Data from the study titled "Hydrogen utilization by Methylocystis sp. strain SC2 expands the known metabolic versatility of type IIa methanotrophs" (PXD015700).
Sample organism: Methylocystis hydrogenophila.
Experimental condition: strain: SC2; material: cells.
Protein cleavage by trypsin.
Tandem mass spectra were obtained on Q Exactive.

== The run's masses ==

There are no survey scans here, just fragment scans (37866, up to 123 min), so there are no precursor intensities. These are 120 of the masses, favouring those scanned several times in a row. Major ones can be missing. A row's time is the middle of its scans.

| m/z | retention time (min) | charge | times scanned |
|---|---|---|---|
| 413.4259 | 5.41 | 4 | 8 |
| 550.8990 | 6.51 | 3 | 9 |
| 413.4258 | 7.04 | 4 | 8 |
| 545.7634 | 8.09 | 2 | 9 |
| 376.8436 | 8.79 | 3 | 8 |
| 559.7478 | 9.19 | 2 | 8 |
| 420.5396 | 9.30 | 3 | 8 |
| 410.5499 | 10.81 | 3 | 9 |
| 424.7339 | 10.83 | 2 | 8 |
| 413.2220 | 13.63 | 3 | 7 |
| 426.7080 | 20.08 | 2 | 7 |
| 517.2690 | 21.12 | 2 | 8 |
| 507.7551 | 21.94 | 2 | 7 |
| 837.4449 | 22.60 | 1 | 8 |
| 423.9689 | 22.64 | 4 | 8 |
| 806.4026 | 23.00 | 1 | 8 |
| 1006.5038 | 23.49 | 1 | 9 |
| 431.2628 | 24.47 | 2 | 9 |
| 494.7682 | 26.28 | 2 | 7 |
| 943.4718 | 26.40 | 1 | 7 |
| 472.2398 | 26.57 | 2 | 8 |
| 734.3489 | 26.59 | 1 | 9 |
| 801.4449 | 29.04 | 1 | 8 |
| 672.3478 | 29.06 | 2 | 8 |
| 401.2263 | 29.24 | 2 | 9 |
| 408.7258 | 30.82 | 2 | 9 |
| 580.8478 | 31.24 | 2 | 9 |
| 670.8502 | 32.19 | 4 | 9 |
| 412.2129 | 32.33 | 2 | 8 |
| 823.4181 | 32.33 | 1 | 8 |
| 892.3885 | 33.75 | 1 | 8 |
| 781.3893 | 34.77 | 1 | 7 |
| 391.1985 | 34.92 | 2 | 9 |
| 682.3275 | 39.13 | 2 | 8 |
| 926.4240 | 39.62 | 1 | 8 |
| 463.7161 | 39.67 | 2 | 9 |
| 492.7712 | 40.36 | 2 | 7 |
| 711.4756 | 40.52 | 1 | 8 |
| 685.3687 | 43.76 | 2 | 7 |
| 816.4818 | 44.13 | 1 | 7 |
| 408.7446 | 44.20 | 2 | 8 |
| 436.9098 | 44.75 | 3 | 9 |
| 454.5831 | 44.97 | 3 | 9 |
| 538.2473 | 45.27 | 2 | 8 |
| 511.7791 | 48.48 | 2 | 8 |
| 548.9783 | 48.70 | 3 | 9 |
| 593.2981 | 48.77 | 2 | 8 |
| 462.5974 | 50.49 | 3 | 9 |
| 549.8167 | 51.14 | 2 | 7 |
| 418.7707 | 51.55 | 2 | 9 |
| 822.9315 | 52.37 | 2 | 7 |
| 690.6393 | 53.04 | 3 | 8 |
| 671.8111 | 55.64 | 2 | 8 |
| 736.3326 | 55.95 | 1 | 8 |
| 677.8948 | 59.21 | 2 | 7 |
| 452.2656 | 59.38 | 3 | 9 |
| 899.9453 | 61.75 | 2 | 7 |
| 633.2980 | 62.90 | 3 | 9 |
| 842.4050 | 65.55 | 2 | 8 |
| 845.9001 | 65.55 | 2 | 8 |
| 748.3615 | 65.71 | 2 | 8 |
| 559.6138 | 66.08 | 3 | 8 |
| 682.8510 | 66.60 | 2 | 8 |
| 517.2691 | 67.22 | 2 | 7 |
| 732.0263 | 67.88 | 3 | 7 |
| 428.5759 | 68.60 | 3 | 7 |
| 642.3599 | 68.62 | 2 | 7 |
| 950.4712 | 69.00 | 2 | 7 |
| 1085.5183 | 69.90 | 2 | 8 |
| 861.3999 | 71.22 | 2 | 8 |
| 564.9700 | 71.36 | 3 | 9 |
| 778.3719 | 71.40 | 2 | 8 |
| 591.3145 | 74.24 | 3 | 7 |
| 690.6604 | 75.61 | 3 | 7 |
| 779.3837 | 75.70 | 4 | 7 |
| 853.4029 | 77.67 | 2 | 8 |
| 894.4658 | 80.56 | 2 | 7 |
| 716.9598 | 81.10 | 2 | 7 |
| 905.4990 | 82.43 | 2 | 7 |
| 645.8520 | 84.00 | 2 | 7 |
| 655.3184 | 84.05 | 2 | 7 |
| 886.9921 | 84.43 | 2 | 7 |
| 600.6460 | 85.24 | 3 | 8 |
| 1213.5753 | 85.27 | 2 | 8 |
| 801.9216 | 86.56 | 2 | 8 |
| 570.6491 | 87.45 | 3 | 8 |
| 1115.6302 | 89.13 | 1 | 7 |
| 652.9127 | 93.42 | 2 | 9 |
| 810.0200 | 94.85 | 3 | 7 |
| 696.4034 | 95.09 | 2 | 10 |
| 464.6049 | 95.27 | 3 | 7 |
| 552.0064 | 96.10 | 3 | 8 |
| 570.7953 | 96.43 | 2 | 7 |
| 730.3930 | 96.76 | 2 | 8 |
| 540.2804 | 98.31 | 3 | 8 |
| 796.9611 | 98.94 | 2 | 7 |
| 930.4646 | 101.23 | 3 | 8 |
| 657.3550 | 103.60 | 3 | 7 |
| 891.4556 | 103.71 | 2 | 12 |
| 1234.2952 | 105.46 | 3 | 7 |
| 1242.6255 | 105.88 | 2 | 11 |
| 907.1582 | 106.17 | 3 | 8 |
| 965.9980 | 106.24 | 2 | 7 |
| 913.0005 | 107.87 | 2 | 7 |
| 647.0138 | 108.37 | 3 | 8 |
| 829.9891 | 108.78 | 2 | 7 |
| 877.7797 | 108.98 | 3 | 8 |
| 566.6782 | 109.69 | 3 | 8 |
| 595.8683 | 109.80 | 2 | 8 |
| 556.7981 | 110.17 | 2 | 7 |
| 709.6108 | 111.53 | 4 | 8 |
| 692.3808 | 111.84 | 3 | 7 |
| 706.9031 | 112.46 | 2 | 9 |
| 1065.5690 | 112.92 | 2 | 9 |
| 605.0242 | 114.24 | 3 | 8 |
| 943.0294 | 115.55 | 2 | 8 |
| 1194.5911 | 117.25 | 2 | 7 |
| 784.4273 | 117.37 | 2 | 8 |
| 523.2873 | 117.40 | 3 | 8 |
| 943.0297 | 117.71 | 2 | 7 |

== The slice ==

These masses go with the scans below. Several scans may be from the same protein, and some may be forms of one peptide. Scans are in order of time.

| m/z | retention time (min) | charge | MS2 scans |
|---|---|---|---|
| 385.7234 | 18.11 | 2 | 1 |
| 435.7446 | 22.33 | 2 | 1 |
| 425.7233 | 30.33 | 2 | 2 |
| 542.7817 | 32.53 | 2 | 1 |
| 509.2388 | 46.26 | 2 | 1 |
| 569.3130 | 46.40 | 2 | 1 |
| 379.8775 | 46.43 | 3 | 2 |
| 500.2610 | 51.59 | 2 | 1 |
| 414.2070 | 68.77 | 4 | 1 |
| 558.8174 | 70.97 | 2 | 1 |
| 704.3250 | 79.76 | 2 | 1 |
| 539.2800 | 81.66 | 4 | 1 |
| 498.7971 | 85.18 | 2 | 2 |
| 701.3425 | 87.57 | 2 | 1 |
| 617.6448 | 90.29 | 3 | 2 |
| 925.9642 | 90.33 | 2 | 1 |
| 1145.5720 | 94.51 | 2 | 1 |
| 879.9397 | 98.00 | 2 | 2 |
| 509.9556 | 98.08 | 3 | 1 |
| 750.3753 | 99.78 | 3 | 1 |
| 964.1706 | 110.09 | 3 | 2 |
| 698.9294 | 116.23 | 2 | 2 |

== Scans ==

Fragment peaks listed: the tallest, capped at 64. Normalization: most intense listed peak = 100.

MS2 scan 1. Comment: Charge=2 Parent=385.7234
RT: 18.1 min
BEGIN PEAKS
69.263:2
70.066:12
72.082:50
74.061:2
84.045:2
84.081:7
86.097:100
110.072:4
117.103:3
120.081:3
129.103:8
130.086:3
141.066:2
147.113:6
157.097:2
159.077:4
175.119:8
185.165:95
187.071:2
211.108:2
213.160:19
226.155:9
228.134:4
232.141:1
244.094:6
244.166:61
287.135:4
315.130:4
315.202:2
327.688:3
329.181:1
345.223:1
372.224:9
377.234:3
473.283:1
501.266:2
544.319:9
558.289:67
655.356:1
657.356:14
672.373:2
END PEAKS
Putative IDs:
* LVGEGAPK, 99%
Peak labels: 70.066 (Imm-P), 72.082 (Imm-V), 84.045 (Imm-E-H2O), 84.081 (Imm-K-NH3), 86.097 (Imm-L/I), 129.103 (y1-H2O+), 130.086 (y1-NH3+), 147.113 (y1+), 157.097 (internal-VG), 159.077 (internal-GE-CO), 185.165 (a2+), 187.071 (internal-GE), 213.160 (b2+), 226.155 (y2-H2O+), 244.094 (internal-GEG), 244.166 (y2+), 315.130 (internal-GEGA), 315.202 (y3+), 329.181 (y7++), 372.224 (y4+), 501.266 (y5+), 558.289 (y6+), 657.356 (y7+)

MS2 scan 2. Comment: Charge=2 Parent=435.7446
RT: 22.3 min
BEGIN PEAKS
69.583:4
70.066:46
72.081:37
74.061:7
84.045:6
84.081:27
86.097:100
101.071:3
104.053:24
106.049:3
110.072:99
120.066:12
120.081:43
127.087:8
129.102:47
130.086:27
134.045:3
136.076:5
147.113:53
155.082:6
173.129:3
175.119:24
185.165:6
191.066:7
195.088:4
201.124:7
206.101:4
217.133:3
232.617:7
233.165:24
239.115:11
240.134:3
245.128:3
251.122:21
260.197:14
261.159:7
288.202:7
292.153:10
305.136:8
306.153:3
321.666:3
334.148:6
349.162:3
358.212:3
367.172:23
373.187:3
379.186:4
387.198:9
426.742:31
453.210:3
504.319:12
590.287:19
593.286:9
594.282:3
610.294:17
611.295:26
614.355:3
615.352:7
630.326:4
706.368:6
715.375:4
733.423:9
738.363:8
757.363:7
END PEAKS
Putative IDs:
* HTQPFIK, 99%
Peak labels: 70.066 (Imm-P), 74.061 (Imm-T), 84.045 (Imm-Q-NH3), 84.081 (Imm-K-NH3), 86.097 (Imm-L/I), 101.071 (Imm-Q), 110.072 (Imm-H), 120.081 (Imm-F), 129.102 (y1-H2O+), 130.086 (y1-NH3+), 147.113 (y1+), 217.133 (internal-PF-CO), 232.617 (b4++), 233.165 (internal-FI-CO), 239.115 (b2+), 245.128 (internal-PF), 260.197 (y2+), 261.159 (internal-FI), 306.153 (b5++), 349.162 (b3-H2O+), 358.212 (y6-H2O++), 367.172 (b3+), 373.187 (internal-QPF), 426.742 (parent-H2O++), 504.319 (y4+), 593.286 (b5-H2O+), 611.295 (b5+), 615.352 (y5-NH3+), 706.368 (b6-H2O+), 733.423 (y6+)

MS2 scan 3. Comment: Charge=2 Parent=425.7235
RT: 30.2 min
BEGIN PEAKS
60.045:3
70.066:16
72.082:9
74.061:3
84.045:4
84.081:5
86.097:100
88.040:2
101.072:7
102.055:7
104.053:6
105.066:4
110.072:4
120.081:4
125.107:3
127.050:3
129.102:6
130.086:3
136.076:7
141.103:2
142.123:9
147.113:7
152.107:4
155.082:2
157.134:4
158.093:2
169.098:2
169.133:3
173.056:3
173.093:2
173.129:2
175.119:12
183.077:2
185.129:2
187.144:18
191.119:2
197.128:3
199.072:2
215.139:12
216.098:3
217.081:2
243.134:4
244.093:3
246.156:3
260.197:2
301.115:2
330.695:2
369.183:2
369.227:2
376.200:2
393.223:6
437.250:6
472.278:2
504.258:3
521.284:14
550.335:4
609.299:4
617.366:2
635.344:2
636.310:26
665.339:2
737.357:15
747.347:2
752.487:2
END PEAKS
Putative IDs:
* GDQLYVR, 30%
Peak labels: 72.082 (Imm-V), 84.045 (Imm-Q-NH3), 86.097 (Imm-L/I), 88.040 (Imm-D), 101.072 (Imm-Q), 136.076 (Imm-Y), 158.093 (y1-NH3+), 173.056 (b2+), 175.119 (y1+), 301.115 (b3+), 437.250 (y3+), 550.335 (y4+)

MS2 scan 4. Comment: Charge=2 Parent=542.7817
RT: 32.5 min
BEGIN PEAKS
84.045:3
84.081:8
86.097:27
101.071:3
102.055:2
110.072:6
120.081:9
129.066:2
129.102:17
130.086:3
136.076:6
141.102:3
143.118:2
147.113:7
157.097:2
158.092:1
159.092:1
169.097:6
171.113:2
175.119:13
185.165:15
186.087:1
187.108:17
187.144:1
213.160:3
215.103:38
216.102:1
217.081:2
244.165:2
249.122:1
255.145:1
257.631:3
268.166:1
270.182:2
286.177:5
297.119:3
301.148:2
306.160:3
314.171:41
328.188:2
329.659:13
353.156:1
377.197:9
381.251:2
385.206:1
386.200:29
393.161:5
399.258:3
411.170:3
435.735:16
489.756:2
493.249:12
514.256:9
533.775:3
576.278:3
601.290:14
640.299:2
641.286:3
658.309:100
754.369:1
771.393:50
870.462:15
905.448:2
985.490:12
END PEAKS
Putative IDs:
* VDVIGSHAMR, 99%
Peak labels: 86.097 (Imm-L/I), 110.072 (Imm-H), 143.118 (internal-IG-CO), 158.092 (y1-NH3+), 171.113 (internal-IG), 175.119 (y1+), 185.165 (internal-VI-CO), 187.108 (a2+), 213.160 (internal-VI), 215.103 (b2+), 270.182 (internal-VIG), 286.177 (a3+), 301.148 (y5++), 306.160 (y2+), 314.171 (b3+), 328.188 (internal-DVI), 329.659 (y6++), 353.156 (internal-GSHA), 377.197 (y3+), 385.206 (internal-DVIG), 386.200 (y7++), 435.735 (y8++), 493.249 (y9++), 514.256 (y4+), 533.775 (parent-H2O++), 601.290 (y5+), 640.299 (y6-H2O+), 641.286 (y6-NH3+), 658.309 (y6+), 754.369 (y7-NH3+), 771.393 (y7+), 870.462 (y8+), 985.490 (y9+)

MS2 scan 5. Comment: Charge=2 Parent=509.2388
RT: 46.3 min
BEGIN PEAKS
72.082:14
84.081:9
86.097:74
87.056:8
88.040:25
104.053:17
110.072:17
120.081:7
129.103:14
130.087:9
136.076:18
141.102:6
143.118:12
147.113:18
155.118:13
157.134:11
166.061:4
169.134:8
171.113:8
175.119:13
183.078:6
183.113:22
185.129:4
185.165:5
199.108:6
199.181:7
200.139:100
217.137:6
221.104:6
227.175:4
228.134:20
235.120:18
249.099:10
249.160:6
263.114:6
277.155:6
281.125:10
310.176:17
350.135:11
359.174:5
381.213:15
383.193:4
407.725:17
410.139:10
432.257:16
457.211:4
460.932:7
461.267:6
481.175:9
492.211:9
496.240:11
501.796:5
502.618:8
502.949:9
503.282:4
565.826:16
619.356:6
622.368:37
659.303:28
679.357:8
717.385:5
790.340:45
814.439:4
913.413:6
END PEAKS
Putative IDs:
* NLMYDAYK, 99%
Peak labels: 84.081 (Imm-K-NH3), 86.097 (Imm-L/I), 87.056 (a1+), 88.040 (Imm-D), 104.053 (Imm-M), 129.103 (y1-H2O+), 130.087 (y1-NH3+), 136.076 (Imm-Y), 147.113 (y1+), 200.139 (a2+), 228.134 (b2+), 310.176 (y2+), 350.135 (internal-YDA), 359.174 (b3+), 381.213 (y3+), 410.139 (internal-MYD), 481.175 (internal-MYDA), 496.240 (y4+), 659.303 (y5+), 790.340 (y6+)

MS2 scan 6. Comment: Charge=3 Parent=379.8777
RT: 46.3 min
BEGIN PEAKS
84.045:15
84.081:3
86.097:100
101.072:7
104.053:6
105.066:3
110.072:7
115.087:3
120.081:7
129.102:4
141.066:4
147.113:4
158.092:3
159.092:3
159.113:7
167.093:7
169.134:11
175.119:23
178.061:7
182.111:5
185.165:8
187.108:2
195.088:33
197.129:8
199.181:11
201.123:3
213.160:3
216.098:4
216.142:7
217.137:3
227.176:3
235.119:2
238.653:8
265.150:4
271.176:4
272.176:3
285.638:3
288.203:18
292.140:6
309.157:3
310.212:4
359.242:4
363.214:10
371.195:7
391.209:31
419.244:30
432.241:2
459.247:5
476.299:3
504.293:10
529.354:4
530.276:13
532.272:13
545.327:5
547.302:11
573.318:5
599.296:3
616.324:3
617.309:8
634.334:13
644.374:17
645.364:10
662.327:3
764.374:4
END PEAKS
Putative IDs:
* GHPVISQMLR, 99%
Peak labels: 84.045 (Imm-Q-NH3), 86.097 (Imm-L/I), 101.072 (Imm-Q), 104.053 (Imm-M), 110.072 (Imm-H), 158.092 (y1-NH3+), 167.093 (a2+), 169.134 (internal-PV-CO), 175.119 (y1+), 185.165 (internal-VI-CO), 195.088 (b2+), 197.129 (internal-PV), 201.123 (internal-IS), 213.160 (internal-VI), 216.098 (internal-SQ), 235.119 (internal-HP), 271.176 (y2-NH3+), 288.203 (y2+), 292.140 (b3+), 309.157 (y5-NH3++), 310.212 (internal-PVI), 363.214 (a4+), 391.209 (b4+), 419.244 (y3+), 476.299 (a5+), 504.293 (b5+), 530.276 (y4-NH3+), 547.302 (y4+), 573.318 (b6-H2O+), 616.324 (y5-H2O+), 617.309 (y5-NH3+), 634.334 (y5+)

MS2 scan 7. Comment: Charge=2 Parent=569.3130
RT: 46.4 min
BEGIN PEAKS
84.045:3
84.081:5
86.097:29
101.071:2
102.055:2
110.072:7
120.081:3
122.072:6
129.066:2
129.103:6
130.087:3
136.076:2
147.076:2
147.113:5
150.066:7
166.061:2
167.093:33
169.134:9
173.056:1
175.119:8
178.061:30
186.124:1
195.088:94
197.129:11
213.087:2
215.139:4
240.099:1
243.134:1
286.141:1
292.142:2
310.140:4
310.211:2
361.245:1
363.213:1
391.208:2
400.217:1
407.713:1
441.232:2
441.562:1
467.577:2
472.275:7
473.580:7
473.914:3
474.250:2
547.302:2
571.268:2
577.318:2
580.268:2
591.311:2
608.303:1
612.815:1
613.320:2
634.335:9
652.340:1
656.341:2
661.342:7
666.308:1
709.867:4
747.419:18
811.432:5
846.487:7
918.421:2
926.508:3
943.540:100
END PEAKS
The same neutral mass as scan 6, at another charge and at about the same time. Shared peaks include that scan's b2+, b3+, b4+, y1+, y4+ and y5+.
Putative IDs:
* GHPVISQMLR, 99%
Peak labels: 84.045 (Imm-Q-NH3), 86.097 (Imm-L/I), 101.071 (Imm-Q), 110.072 (Imm-H), 167.093 (a2+), 169.134 (internal-PV-CO), 175.119 (y1+), 195.088 (b2+), 197.129 (internal-PV), 292.142 (b3+), 310.211 (internal-PVI), 363.213 (a4+), 391.208 (b4+), 472.275 (y8++), 547.302 (y4+), 634.335 (y5+), 656.341 (internal-PVISQM), 747.419 (y6+), 846.487 (y7+), 926.508 (y8-NH3+), 943.540 (y8+)

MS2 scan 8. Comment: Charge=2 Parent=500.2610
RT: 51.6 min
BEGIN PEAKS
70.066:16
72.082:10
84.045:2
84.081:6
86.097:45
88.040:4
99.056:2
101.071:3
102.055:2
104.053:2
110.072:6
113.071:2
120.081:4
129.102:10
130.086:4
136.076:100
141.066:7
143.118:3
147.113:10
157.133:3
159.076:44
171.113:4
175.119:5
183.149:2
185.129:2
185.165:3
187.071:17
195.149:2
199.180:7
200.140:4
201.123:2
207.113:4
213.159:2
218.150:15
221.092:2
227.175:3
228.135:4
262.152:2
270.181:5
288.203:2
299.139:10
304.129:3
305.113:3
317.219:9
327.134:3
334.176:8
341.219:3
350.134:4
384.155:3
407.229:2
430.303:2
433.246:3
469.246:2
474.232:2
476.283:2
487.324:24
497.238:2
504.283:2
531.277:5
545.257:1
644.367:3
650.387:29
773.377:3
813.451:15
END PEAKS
Putative IDs:
* DAYYGLVAK, 99%
Peak labels: 72.082 (Imm-V), 84.081 (Imm-K-NH3), 86.097 (Imm-L/I), 88.040 (a1+), 129.102 (y1-H2O+), 130.086 (y1-NH3+), 136.076 (Imm-Y), 143.118 (internal-GL-CO), 147.113 (y1+), 159.076 (a2+), 171.113 (internal-GL), 185.165 (internal-LV-CO), 187.071 (b2+), 200.140 (y2-H2O+), 201.123 (y2-NH3+), 213.159 (internal-LV), 218.150 (y2+), 221.092 (internal-YG), 270.181 (internal-GLV), 299.139 (internal-YY-CO), 317.219 (y3+), 327.134 (internal-YY), 334.176 (internal-YGL), 341.219 (internal-GLVA), 350.134 (b3+), 384.155 (internal-YYG), 407.229 (y7++), 430.303 (y4+), 433.246 (internal-YGLV), 487.324 (y5+), 497.238 (internal-YYGL), 650.387 (y6+), 813.451 (y7+)

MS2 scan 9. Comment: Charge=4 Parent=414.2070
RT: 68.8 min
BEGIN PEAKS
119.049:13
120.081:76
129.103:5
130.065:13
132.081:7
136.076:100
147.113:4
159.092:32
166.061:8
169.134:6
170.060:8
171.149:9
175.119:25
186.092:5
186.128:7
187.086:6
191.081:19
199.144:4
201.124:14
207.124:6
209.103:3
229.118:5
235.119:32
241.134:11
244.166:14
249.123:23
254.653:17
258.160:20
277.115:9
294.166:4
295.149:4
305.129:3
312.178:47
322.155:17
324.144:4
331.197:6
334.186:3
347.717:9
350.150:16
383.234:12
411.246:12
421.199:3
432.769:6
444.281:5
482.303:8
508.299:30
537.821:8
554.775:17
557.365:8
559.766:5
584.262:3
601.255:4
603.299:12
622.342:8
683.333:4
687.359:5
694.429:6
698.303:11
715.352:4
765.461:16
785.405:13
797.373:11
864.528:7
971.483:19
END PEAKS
Putative IDs:
* YWVPHWYNPVHR, 99%
Peak labels: 136.076 (Imm-Y), 159.092 (Imm-W), 175.119 (y1+), 207.124 (internal-PH-CO), 235.119 (internal-PH), 254.653 (y4++), 294.166 (y2-H2O+), 295.149 (y2-NH3+), 312.178 (y2+), 322.155 (a2+), 324.144 (internal-HW), 334.186 (internal-VPH), 350.150 (b2+), 411.246 (y3+), 421.199 (internal-PHW), 508.299 (y4+), 554.775 (y8++), 584.262 (internal-PHWY), 601.255 (internal-HWYN), 603.299 (y9++), 622.342 (y5+), 683.333 (b5+), 698.303 (internal-PHWYN), 785.405 (y6+), 971.483 (y7+)
Apparently also in the isolation window: FEVVAHLLSPK, charge 3, m/z 413.91; its peaks: 147.113 (y1+), 244.166 (y2+), 331.197 (y3+), 444.281 (y4+), 557.365 (y5+), 694.429 (y6+), 765.461 (y7+), 864.528 (y8+)

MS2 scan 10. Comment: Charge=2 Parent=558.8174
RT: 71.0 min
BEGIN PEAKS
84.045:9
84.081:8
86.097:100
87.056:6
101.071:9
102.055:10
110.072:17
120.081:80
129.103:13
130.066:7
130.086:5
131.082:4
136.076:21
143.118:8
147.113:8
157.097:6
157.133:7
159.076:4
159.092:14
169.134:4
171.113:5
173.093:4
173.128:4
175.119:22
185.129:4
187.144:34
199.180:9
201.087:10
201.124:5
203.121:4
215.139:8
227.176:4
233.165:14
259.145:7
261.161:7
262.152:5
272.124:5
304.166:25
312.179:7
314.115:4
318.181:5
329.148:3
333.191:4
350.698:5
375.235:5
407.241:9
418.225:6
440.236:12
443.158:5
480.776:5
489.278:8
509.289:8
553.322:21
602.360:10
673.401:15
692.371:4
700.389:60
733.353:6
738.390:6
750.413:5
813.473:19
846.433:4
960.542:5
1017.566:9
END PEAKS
Putative IDs:
* VGFIFLQHR, 99%
Peak labels: 84.045 (Imm-Q-NH3), 86.097 (Imm-L/I), 101.071 (Imm-Q), 110.072 (Imm-H), 120.081 (Imm-F), 129.103 (a2+), 157.097 (b2+), 175.119 (y1+), 233.165 (internal-FI-CO), 261.161 (internal-FI), 304.166 (b3+), 312.179 (y2+), 318.181 (internal-GFI), 350.698 (y5++), 407.241 (y6++), 440.236 (y3+), 480.776 (y7++), 509.289 (y8++), 553.322 (y4+), 700.389 (y5+), 813.473 (y6+), 960.542 (y7+), 1017.566 (y8+)

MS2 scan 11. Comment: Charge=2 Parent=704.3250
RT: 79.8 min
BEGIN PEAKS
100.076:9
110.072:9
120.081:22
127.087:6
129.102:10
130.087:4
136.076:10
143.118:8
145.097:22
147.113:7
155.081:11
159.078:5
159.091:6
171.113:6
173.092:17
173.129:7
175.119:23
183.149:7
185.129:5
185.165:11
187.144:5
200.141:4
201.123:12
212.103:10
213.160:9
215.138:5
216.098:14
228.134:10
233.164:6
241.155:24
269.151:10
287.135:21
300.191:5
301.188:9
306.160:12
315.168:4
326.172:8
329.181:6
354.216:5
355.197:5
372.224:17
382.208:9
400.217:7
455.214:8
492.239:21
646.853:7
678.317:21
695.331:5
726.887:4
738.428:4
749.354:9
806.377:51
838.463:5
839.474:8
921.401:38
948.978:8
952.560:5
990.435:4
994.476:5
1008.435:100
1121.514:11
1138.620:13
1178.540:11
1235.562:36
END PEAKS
Putative IDs:
* ATGGLSDGAWWMR, 99%
Peak labels: 143.118 (internal-GL-CO), 145.097 (a2+), 155.081 (b2-H2O+), 159.078 (internal-TG), 159.091 (Imm-W), 171.113 (internal-GL), 173.092 (b2+), 173.129 (internal-LS-CO), 175.119 (y1+), 201.123 (internal-LS), 212.103 (b3-H2O+), 216.098 (internal-TGG), 228.134 (internal-GGL), 287.135 (b4+), 306.160 (y2+), 315.168 (internal-GGLS), 329.181 (internal-TGGL), 372.224 (a5+), 382.208 (b5-H2O+), 400.217 (b5+), 492.239 (y3+), 678.317 (y4+), 749.354 (y5+), 806.377 (y6+), 921.401 (y7+), 1008.435 (y8+), 1121.514 (y9+), 1178.540 (y10+), 1235.562 (y11+)

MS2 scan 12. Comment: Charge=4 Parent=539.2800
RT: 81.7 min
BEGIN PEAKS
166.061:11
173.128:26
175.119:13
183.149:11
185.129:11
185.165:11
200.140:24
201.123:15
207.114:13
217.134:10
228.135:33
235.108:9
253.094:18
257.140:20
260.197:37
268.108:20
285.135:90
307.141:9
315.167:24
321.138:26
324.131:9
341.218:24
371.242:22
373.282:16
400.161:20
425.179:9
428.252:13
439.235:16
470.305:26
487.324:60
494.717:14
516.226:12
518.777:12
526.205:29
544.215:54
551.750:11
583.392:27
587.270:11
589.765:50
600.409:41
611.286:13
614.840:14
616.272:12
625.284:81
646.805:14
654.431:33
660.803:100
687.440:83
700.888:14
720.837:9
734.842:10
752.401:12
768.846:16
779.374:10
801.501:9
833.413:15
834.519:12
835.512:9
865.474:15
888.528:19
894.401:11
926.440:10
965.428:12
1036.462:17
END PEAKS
Putative IDs:
* FHDGSPLTAHDAAFSLNILK, 99%
Peak labels: 173.128 (internal-SL-CO), 200.140 (internal-LN-CO), 201.123 (internal-SL), 207.114 (internal-FS-CO), 228.135 (internal-LN), 235.108 (internal-FS), 253.094 (internal-HD), 257.140 (a2+), 260.197 (y2+), 285.135 (b2+), 315.167 (internal-SLN), 321.138 (b6++), 324.131 (internal-AHD), 341.218 (internal-LNI), 373.282 (y3+), 400.161 (b3+), 425.179 (internal-TAHD), 428.252 (internal-SLNI), 487.324 (y4+), 526.205 (b5-H2O+), 544.215 (b5+), 589.765 (b11++), 600.409 (y5+), 614.840 (y11++), 625.284 (b12++), 660.803 (b13++), 687.440 (y6+), 768.846 (b15-H2O++), 888.528 (y8-NH3+), 926.440 (b9+)

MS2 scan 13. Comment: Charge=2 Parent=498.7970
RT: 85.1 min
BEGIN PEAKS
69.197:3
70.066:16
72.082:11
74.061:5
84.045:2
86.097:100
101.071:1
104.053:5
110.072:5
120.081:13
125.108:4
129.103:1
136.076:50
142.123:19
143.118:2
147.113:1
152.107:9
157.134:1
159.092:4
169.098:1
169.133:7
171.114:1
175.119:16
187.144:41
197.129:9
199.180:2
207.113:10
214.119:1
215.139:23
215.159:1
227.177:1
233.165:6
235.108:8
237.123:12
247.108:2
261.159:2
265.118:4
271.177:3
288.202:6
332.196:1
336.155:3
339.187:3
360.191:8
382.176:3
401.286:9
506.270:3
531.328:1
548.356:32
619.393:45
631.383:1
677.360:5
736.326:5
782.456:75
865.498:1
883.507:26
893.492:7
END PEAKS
Putative IDs:
* LTYAFLLR, 99%
Peak labels: 74.061 (Imm-T), 86.097 (Imm-L/I), 120.081 (Imm-F), 136.076 (Imm-Y), 175.119 (y1+), 187.144 (a2+), 197.129 (b2-H2O+), 199.180 (internal-LL-CO), 207.113 (internal-YA-CO), 215.139 (b2+), 227.177 (internal-LL), 233.165 (internal-FL-CO), 235.108 (internal-YA), 237.123 (internal-TY-CO), 247.108 (internal-TY-H2O), 261.159 (internal-FL), 265.118 (internal-TY), 271.177 (y2-NH3+), 288.202 (y2+), 332.196 (internal-AFL), 336.155 (internal-TYA), 360.191 (b3-H2O+), 382.176 (internal-YAF), 401.286 (y3+), 531.328 (y4-NH3+), 548.356 (y4+), 619.393 (y5+), 782.456 (y6+), 865.498 (y7-H2O+), 883.507 (y7+)

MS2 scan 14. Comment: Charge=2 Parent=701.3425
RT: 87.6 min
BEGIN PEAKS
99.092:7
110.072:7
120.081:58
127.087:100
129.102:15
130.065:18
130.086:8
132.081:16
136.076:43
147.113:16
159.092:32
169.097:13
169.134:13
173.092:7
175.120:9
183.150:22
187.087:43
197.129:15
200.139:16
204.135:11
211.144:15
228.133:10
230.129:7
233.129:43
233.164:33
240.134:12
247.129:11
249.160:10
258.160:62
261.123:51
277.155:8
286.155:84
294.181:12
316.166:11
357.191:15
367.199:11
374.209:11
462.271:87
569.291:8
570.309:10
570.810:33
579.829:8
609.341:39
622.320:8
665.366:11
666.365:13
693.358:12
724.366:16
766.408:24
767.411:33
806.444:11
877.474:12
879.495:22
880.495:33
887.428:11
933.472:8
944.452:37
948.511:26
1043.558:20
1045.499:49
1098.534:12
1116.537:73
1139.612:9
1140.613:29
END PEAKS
Putative IDs:
* VWATGYDFPAFK, 99%
Peak labels: 120.081 (Imm-F), 129.102 (y1-H2O+), 130.086 (y1-NH3+), 136.076 (Imm-Y), 147.113 (y1+), 159.092 (Imm-W), 169.097 (internal-PA), 173.092 (internal-AT), 258.160 (a2+), 277.155 (y2-NH3+), 286.155 (b2+), 294.181 (y2+), 316.166 (internal-FPA), 357.191 (b3+), 462.271 (y4+), 609.341 (y5+), 724.366 (y6+), 887.428 (y7+), 944.452 (y8+), 1045.499 (y9+), 1098.534 (y10-H2O+), 1116.537 (y10+)

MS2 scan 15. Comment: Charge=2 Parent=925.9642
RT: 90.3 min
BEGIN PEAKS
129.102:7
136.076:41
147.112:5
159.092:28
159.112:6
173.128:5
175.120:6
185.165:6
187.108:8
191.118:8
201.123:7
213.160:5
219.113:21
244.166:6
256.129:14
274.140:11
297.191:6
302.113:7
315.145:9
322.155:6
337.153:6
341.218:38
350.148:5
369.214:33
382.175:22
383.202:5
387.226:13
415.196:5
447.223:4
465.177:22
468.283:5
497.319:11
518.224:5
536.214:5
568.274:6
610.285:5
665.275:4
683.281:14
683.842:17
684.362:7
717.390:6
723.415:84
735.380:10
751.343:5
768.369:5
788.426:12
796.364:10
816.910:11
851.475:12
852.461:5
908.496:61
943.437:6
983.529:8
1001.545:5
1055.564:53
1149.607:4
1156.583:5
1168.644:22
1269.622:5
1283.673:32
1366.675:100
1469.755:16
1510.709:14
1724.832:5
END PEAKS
Putative IDs:
* FAYWDLFGQPERPPK, 99%
Peak labels: 129.102 (y1-H2O+), 136.076 (Imm-Y), 147.112 (y1+), 159.092 (Imm-W), 191.118 (a2+), 219.113 (b2+), 244.166 (y2+), 302.113 (internal-WD), 322.155 (internal-YW-CO), 341.218 (y3+), 350.148 (internal-YW), 382.175 (b3+), 383.202 (internal-PER), 415.196 (internal-WDL), 465.177 (internal-YWD), 497.319 (y4+), 536.214 (internal-AYWD), 665.275 (b5-H2O+), 683.281 (b5+), 723.415 (y6+), 735.380 (y12++), 768.369 (a6+), 796.364 (b6+), 816.910 (y13++), 851.475 (y7+), 908.496 (y8+), 943.437 (b7+), 1055.564 (y9+), 1168.644 (y10+), 1283.673 (y11+), 1469.755 (y12+), 1510.709 (b12+)

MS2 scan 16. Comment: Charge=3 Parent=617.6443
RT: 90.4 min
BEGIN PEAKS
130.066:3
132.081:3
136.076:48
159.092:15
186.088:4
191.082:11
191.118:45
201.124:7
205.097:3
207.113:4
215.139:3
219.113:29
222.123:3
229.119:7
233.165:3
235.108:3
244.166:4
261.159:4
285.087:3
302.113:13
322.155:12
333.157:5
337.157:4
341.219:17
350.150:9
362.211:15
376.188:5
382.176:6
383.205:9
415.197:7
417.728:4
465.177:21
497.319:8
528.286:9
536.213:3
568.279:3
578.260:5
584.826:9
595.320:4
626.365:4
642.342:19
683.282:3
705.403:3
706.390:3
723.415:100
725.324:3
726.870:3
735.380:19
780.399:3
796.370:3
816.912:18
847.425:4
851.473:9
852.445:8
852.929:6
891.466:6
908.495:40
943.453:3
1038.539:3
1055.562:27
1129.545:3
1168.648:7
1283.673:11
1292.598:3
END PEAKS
Same neutral mass as scan 15, in a different charge state and at about the same time. Shared peaks include that scan's y6+, y7+, y8+, y9+, y10+, y11+, y12++ and y13++.
Putative IDs:
* FAYWDLFGQPERPPK, 99%
Peak labels: 136.076 (Imm-Y), 159.092 (Imm-W), 186.088 (internal-GQ), 191.118 (a2+), 201.124 (internal-DL-CO), 205.097 (internal-FG), 207.113 (internal-AY-CO), 219.113 (b2+), 229.119 (internal-DL), 233.165 (internal-LF-CO), 235.108 (internal-AY), 244.166 (y2+), 261.159 (internal-LF), 302.113 (internal-WD), 322.155 (internal-YW-CO), 333.157 (internal-FGQ), 341.219 (y3+), 350.150 (internal-YW), 362.211 (y6++), 376.188 (internal-DLF), 382.176 (b3+), 383.205 (internal-PER), 415.197 (internal-WDL), 417.728 (y7-NH3++), 465.177 (internal-YWD), 497.319 (y4+), 528.286 (y9++), 536.213 (internal-AYWD), 578.260 (internal-YWDL), 584.826 (y10++), 626.365 (y5+), 642.342 (y11++), 683.282 (b5+), 705.403 (y6-H2O+), 706.390 (y6-NH3+), 723.415 (y6+), 726.870 (y12-NH3++), 735.380 (y12++), 796.370 (b6+), 816.912 (y13++), 851.473 (y7+), 891.466 (y8-NH3+), 908.495 (y8+), 1038.539 (y9-NH3+), 1055.562 (y9+), 1168.648 (y10+), 1283.673 (y11+)

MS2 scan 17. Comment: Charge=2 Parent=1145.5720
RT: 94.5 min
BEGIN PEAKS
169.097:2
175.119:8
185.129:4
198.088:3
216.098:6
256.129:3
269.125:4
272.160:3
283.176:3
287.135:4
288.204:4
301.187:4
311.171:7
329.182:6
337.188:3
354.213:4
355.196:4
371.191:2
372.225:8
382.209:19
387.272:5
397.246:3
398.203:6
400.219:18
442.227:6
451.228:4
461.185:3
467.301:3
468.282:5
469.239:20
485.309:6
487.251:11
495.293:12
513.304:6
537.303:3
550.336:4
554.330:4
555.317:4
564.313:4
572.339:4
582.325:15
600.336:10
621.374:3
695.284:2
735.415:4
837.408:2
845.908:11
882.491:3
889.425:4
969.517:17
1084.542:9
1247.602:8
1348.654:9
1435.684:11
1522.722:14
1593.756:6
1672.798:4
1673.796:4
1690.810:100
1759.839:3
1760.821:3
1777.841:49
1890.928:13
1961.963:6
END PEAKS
Putative IDs:
* GGTLALSPASSTYDSFNAYVLR, 99%
Peak labels: 169.097 (internal-PA), 175.119 (y1+), 185.129 (internal-LA), 198.088 (b3-H2O+), 216.098 (b3+), 256.129 (internal-SPA), 272.160 (internal-GTL), 288.204 (y2+), 301.187 (a4+), 311.171 (b4-H2O+), 329.182 (b4+), 372.225 (a5+), 382.209 (b5-H2O+), 387.272 (y3+), 400.219 (b5+), 485.309 (a6+), 495.293 (b6-H2O+), 513.304 (b6+), 550.336 (y4+), 572.339 (a7+), 582.325 (b7-H2O+), 600.336 (b7+), 621.374 (y5+), 735.415 (y6+), 845.908 (y15++), 882.491 (y7+), 889.425 (y16++), 969.517 (y8+), 1084.542 (y9+), 1247.602 (y10+), 1348.654 (y11+), 1435.684 (y12+), 1522.722 (y13+), 1593.756 (y14+), 1672.798 (y15-H2O+), 1673.796 (y15-NH3+), 1690.810 (y15+), 1759.839 (y16-H2O+), 1760.821 (y16-NH3+), 1777.841 (y16+), 1890.928 (y17+), 1961.963 (y18+)

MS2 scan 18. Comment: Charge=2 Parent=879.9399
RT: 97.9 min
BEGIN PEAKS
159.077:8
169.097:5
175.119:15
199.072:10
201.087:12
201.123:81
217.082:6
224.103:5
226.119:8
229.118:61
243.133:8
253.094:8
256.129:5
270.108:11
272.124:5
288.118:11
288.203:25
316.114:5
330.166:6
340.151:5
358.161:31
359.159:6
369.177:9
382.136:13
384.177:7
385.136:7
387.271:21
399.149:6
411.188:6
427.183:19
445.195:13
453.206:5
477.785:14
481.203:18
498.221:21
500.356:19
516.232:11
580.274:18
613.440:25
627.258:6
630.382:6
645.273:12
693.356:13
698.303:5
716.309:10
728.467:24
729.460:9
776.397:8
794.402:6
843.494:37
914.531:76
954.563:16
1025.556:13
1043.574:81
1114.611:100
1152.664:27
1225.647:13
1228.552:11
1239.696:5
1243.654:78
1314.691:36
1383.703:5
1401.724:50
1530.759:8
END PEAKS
Putative IDs: unidentified

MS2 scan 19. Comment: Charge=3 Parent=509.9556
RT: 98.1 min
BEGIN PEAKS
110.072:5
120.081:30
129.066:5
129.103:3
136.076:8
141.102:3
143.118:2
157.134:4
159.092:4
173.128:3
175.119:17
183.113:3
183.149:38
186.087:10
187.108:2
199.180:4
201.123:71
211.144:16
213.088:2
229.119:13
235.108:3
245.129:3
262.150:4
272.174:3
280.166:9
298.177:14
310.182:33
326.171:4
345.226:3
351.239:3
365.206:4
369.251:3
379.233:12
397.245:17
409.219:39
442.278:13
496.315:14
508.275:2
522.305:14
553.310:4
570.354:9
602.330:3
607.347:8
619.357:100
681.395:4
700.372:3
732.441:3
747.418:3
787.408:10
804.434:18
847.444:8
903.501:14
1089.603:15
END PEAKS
Putative IDs:
* DLPLSVVGQPIFSR, 99%
Peak labels: 120.081 (Imm-F), 175.119 (y1+), 183.149 (internal-LP-CO), 186.087 (internal-GQ), 187.108 (internal-SV), 201.123 (a2+), 211.144 (internal-LP), 229.119 (b2+), 235.108 (internal-FS), 262.150 (y2+), 298.177 (a3+), 310.182 (y5++), 326.171 (b3+), 365.206 (y6-H2O++), 397.245 (internal-PLSV), 409.219 (y3+), 496.315 (internal-PLSVV), 508.275 (b5-H2O+), 522.305 (y4+), 602.330 (y5-NH3+), 607.347 (b6-H2O+), 619.357 (y5+), 747.418 (y6+), 787.408 (y7-NH3+), 804.434 (y7+), 903.501 (y8+), 1089.603 (y10+)
Apparently also in the isolation window: RPDLAFFLQPLGR, charge 3, m/z 510.62; its peaks: 345.226 (y3+), 442.278 (y4+), 553.310 (b5+), 700.372 (b6+), 847.444 (b7+)

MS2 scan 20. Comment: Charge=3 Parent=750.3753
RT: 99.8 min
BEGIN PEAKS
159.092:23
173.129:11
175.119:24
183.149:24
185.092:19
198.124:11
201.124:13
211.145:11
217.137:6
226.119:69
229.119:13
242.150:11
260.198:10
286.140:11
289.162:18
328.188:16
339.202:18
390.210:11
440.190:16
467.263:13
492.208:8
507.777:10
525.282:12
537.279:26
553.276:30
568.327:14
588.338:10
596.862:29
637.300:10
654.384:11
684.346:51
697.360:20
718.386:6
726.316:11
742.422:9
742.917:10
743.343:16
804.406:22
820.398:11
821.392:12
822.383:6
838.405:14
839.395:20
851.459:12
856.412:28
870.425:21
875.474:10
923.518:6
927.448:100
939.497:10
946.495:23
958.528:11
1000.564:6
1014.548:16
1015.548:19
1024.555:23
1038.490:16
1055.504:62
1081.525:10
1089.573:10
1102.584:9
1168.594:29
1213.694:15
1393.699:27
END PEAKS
Putative IDs:
* TTTPNNNIPQIQGWFFNTR, 99%
Peak labels: 159.092 (Imm-W), 175.119 (y1+), 183.149 (internal-IP-CO), 185.092 (b2-H2O+), 198.124 (internal-PQ-CO), 211.145 (internal-IP), 226.119 (internal-PQ), 242.150 (internal-QI), 286.140 (b3-H2O+), 339.202 (internal-IPQ), 390.210 (y3+), 440.190 (internal-PNNN), 467.263 (internal-PQIQ), 537.279 (y4+), 553.276 (internal-PNNNI), 684.346 (y5+), 697.360 (y11++), 726.316 (b7-NH3+), 743.343 (b7+), 838.405 (b8-H2O+), 839.395 (b8-NH3+), 856.412 (b8+), 870.425 (y6+), 927.448 (y7+), 1038.490 (y8-NH3+), 1055.504 (y8+), 1081.525 (b10+), 1168.594 (y9+), 1393.699 (y11+)

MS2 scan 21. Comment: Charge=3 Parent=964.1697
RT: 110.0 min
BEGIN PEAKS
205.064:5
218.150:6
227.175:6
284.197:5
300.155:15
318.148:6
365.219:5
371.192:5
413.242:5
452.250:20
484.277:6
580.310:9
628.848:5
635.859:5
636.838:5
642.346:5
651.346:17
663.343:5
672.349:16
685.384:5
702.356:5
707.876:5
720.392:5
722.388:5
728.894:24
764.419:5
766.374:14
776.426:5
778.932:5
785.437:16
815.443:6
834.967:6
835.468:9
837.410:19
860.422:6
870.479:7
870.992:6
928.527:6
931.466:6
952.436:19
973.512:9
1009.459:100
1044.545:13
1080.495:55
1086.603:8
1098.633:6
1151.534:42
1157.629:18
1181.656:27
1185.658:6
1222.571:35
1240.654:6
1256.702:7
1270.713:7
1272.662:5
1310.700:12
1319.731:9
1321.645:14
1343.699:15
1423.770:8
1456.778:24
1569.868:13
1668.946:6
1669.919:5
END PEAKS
Putative IDs:
* GEILASAPHPEGLALLVAAAGDADAQSFAK, 99%
Peak labels: 218.150 (y2+), 227.175 (internal-IL), 284.197 (internal-LVA), 300.155 (b3+), 365.219 (y3+), 371.192 (internal-EGLA), 413.242 (b4+), 452.250 (y4+), 484.277 (b5+), 580.310 (y5+), 636.838 (b13++), 642.346 (b7+), 651.346 (y6+), 663.343 (b14-H2O++), 672.349 (b14++), 728.894 (b15++), 766.374 (y7+), 776.426 (b16-H2O++), 785.437 (b16++), 834.967 (b17++), 835.468 (b17++ isotope), 837.410 (y8+), 952.436 (y9+), 973.512 (b10+), 1009.459 (y10+), 1080.495 (y11+), 1151.534 (y12+), 1222.571 (y13+), 1272.662 (b13+), 1321.645 (y14+), 1343.699 (b14+), 1456.778 (b15+), 1569.868 (b16+), 1668.946 (b17+)

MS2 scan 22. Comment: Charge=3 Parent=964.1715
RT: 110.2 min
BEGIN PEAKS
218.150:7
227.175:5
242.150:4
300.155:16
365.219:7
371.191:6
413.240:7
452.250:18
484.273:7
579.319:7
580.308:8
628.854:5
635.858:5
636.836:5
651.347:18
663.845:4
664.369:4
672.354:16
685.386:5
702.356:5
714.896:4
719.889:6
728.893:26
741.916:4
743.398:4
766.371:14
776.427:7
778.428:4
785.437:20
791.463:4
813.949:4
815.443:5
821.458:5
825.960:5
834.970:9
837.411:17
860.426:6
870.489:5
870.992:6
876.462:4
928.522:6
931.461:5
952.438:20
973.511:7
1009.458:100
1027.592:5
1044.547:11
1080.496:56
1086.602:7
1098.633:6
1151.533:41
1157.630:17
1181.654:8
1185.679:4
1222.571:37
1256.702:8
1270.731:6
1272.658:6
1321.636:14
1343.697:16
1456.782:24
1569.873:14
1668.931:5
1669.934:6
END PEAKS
The same precursor as scan 21 and at about the same time. The peaks in common include that scan's y7+, y8+, y9+, y10+, y11+, y12+, y13+ and y14+.
Putative IDs:
* GEILASAPHPEGLALLVAAAGDADAQSFAK, 99%
Peak labels: 218.150 (y2+), 227.175 (internal-IL), 242.150 (internal-GLA), 300.155 (b3+), 365.219 (y3+), 371.191 (internal-EGLA), 413.240 (b4+), 452.250 (y4+), 484.273 (b5+), 580.308 (y5+), 636.836 (b13++), 651.347 (y6+), 672.354 (b14++), 719.889 (b15-H2O++), 728.893 (b15++), 766.371 (y7+), 776.427 (b16-H2O++), 785.437 (b16++), 825.960 (b17-H2O++), 834.970 (b17++), 837.411 (y8+), 870.489 (b18++), 870.992 (b18++ isotope), 876.462 (b9+), 952.438 (y9+), 973.511 (b10+), 1009.458 (y10+), 1080.496 (y11+), 1151.533 (y12+), 1222.571 (y13+), 1272.658 (b13+), 1321.636 (y14+), 1343.697 (b14+), 1456.782 (b15+), 1569.873 (b16+), 1668.931 (b17+), 1669.934 (b17+ isotope)

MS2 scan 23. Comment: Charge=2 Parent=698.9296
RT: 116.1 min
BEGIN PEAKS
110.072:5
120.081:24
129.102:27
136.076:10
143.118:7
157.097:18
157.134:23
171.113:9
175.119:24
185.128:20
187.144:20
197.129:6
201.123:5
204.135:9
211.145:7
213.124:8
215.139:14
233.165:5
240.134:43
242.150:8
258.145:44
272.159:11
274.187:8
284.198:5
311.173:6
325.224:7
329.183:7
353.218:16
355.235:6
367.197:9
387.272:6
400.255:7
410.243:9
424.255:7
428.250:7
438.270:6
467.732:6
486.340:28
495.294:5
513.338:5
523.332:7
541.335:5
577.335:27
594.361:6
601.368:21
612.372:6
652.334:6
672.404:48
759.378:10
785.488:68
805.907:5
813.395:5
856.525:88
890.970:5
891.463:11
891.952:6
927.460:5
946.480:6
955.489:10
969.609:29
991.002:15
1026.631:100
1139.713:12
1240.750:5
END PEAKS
Putative IDs:
* GVTLGLALADVLVR, 99%
Peak labels: 129.102 (a2+), 143.118 (internal-LG-CO), 157.097 (b2+), 157.134 (internal-LA-CO), 171.113 (internal-LG), 175.119 (y1+), 185.128 (internal-LA), 187.144 (internal-TL-CO), 197.129 (internal-TL-H2O), 201.123 (internal-VT), 215.139 (internal-TL), 240.134 (b3-H2O+), 242.150 (internal-GLA), 258.145 (b3+), 272.159 (internal-TLG), 274.187 (y2+), 284.198 (internal-LGL), 353.218 (b4-H2O+), 355.235 (internal-LGLA), 387.272 (y3+), 400.255 (a5+), 410.243 (b5-H2O+), 428.250 (b5+), 486.340 (y4+), 513.338 (a6+), 541.335 (b6+), 594.361 (b7-H2O+), 601.368 (y5+), 612.372 (b7+), 672.404 (y6+), 785.488 (y7+), 856.525 (y8+), 969.609 (y9+), 1026.631 (y10+), 1139.713 (y11+)

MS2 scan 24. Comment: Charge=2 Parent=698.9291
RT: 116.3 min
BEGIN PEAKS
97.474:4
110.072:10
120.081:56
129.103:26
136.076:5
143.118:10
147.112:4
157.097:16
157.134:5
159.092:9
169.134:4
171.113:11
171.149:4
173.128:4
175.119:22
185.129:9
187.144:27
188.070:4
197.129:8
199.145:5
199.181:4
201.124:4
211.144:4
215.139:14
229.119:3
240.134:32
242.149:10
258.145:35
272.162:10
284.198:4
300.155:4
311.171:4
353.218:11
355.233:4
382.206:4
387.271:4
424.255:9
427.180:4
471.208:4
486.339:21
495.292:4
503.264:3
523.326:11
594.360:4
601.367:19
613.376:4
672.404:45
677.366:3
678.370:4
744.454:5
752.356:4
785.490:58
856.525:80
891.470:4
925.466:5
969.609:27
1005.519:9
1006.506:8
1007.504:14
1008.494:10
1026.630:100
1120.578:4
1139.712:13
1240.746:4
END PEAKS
The same precursor as scan 23 and at about the same time. Shared peaks include scan 23's y4+, y5+, y6+, y7+, y8+, y9+, y10+ and y11+.
Putative IDs:
* GVTLGLALADVLVR, 99%
Peak labels: 129.103 (a2+), 143.118 (internal-LG-CO), 157.097 (b2+), 157.134 (internal-LA-CO), 171.113 (internal-LG), 173.128 (internal-VT-CO), 175.119 (y1+), 185.129 (internal-LA), 187.144 (internal-TL-CO), 197.129 (internal-TL-H2O), 201.124 (internal-VT), 215.139 (internal-TL), 240.134 (b3-H2O+), 242.149 (internal-GLA), 258.145 (b3+), 272.162 (internal-TLG), 284.198 (internal-LGL), 300.155 (internal-LAD), 353.218 (b4-H2O+), 355.233 (internal-LGLA), 387.271 (y3+), 486.339 (y4+), 523.326 (b6-H2O+), 594.360 (b7-H2O+), 601.367 (y5+), 672.404 (y6+), 785.490 (y7+), 856.525 (y8+), 969.609 (y9+), 1026.630 (y10+), 1139.712 (y11+)

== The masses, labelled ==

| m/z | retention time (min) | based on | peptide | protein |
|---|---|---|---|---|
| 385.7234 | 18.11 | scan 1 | LVGEGAPK | chorismate mutase (A0A3G8M6H8) |
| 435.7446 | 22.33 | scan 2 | HTQPFIK | ABC transporter substrate-binding protein (A0ABX6EGD5) |
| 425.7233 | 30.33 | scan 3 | GDQLYVR (only a guess) | DUF58 domain-containing protein (A0ABX6EM84), if the peptide is right |
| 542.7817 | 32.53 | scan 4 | VDVIGSHAMR | chorismate mutase (A0A3G8M6H8) |
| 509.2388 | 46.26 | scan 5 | NLMYDAYK | ABC transporter substrate-binding protein (A0ABX6EGD5) |
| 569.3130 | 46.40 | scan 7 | GHPVISQMLR | ABC transporter substrate-binding protein (A0ABX6EGD5) |
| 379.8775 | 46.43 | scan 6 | GHPVISQMLR | ABC transporter substrate-binding protein (A0ABX6EGD5) |
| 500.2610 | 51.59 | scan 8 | DAYYGLVAK | ABC transporter substrate-binding protein (A0ABX6EGD5) |
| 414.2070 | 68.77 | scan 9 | YWVPHWYNPVHR | ABC transporter substrate-binding protein (A0ABX6EGD5) |
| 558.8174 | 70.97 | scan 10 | VGFIFLQHR | DUF58 domain-containing protein (A0ABX6EM84) |
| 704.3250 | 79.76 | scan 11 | ATGGLSDGAWWMR | chorismate mutase (A0A3G8M6H8) |
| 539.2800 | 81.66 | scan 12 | FHDGSPLTAHDAAFSLNILK | ABC transporter substrate-binding protein (A0ABX6EGD5) |
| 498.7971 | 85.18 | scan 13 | LTYAFLLR | ABC transporter substrate-binding protein (A0ABX6EGD5) |
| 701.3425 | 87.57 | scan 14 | VWATGYDFPAFK | ABC transporter substrate-binding protein (A0ABX6EGD5) |
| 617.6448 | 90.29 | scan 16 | FAYWDLFGQPERPPK | ABC transporter substrate-binding protein (A0ABX6EGD5) |
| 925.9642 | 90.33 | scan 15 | FAYWDLFGQPERPPK | ABC transporter substrate-binding protein (A0ABX6EGD5) |
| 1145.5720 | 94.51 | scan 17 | GGTLALSPASSTYDSFNAYVLR | ABC transporter substrate-binding protein (A0ABX6EGD5) |
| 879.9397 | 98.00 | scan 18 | unassigned | - |
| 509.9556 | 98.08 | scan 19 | DLPLSVVGQPIFSR | ABC transporter substrate-binding protein (A0ABX6EGD5) |
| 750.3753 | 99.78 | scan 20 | TTTPNNNIPQIQGWFFNTR | a variant or close relative of ABC transporter substrate-binding protein (A0ABX6EGD5) |
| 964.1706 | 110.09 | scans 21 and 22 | GEILASAPHPEGLALLVAAAGDADAQSFAK | chorismate mutase (A0A3G8M6H8) |
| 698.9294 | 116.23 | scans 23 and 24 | GVTLGLALADVLVR | DUF58 domain-containing protein (A0ABX6EM84) |

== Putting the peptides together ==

- Scans 1, 4, 11, 21 and 22: 4 peptides of chorismate mutase (EHO51_09325, A0A3G8M6H8, Methylocystis rosea). These scans cover residues 150-170, 227-256 and 268-277 of its 292 residues.
- Scans 2, 5, 6, 7, 8, 9, 12, 13, 14, 15, 16, 17, 19 and 20: 12 peptides of ABC transporter substrate-binding protein (F7D13_02645, A0ABX6EGD5, Methylocystis rosea) or of its close relatives.
- Scans 10, 23 and 24: 2 peptides of DUF58 domain-containing protein (F7D13_00500, A0ABX6EM84, Methylocystis rosea). These scans cover residues 124-137 and 275-283 of its 311 residues. Scan 3 may belong here too.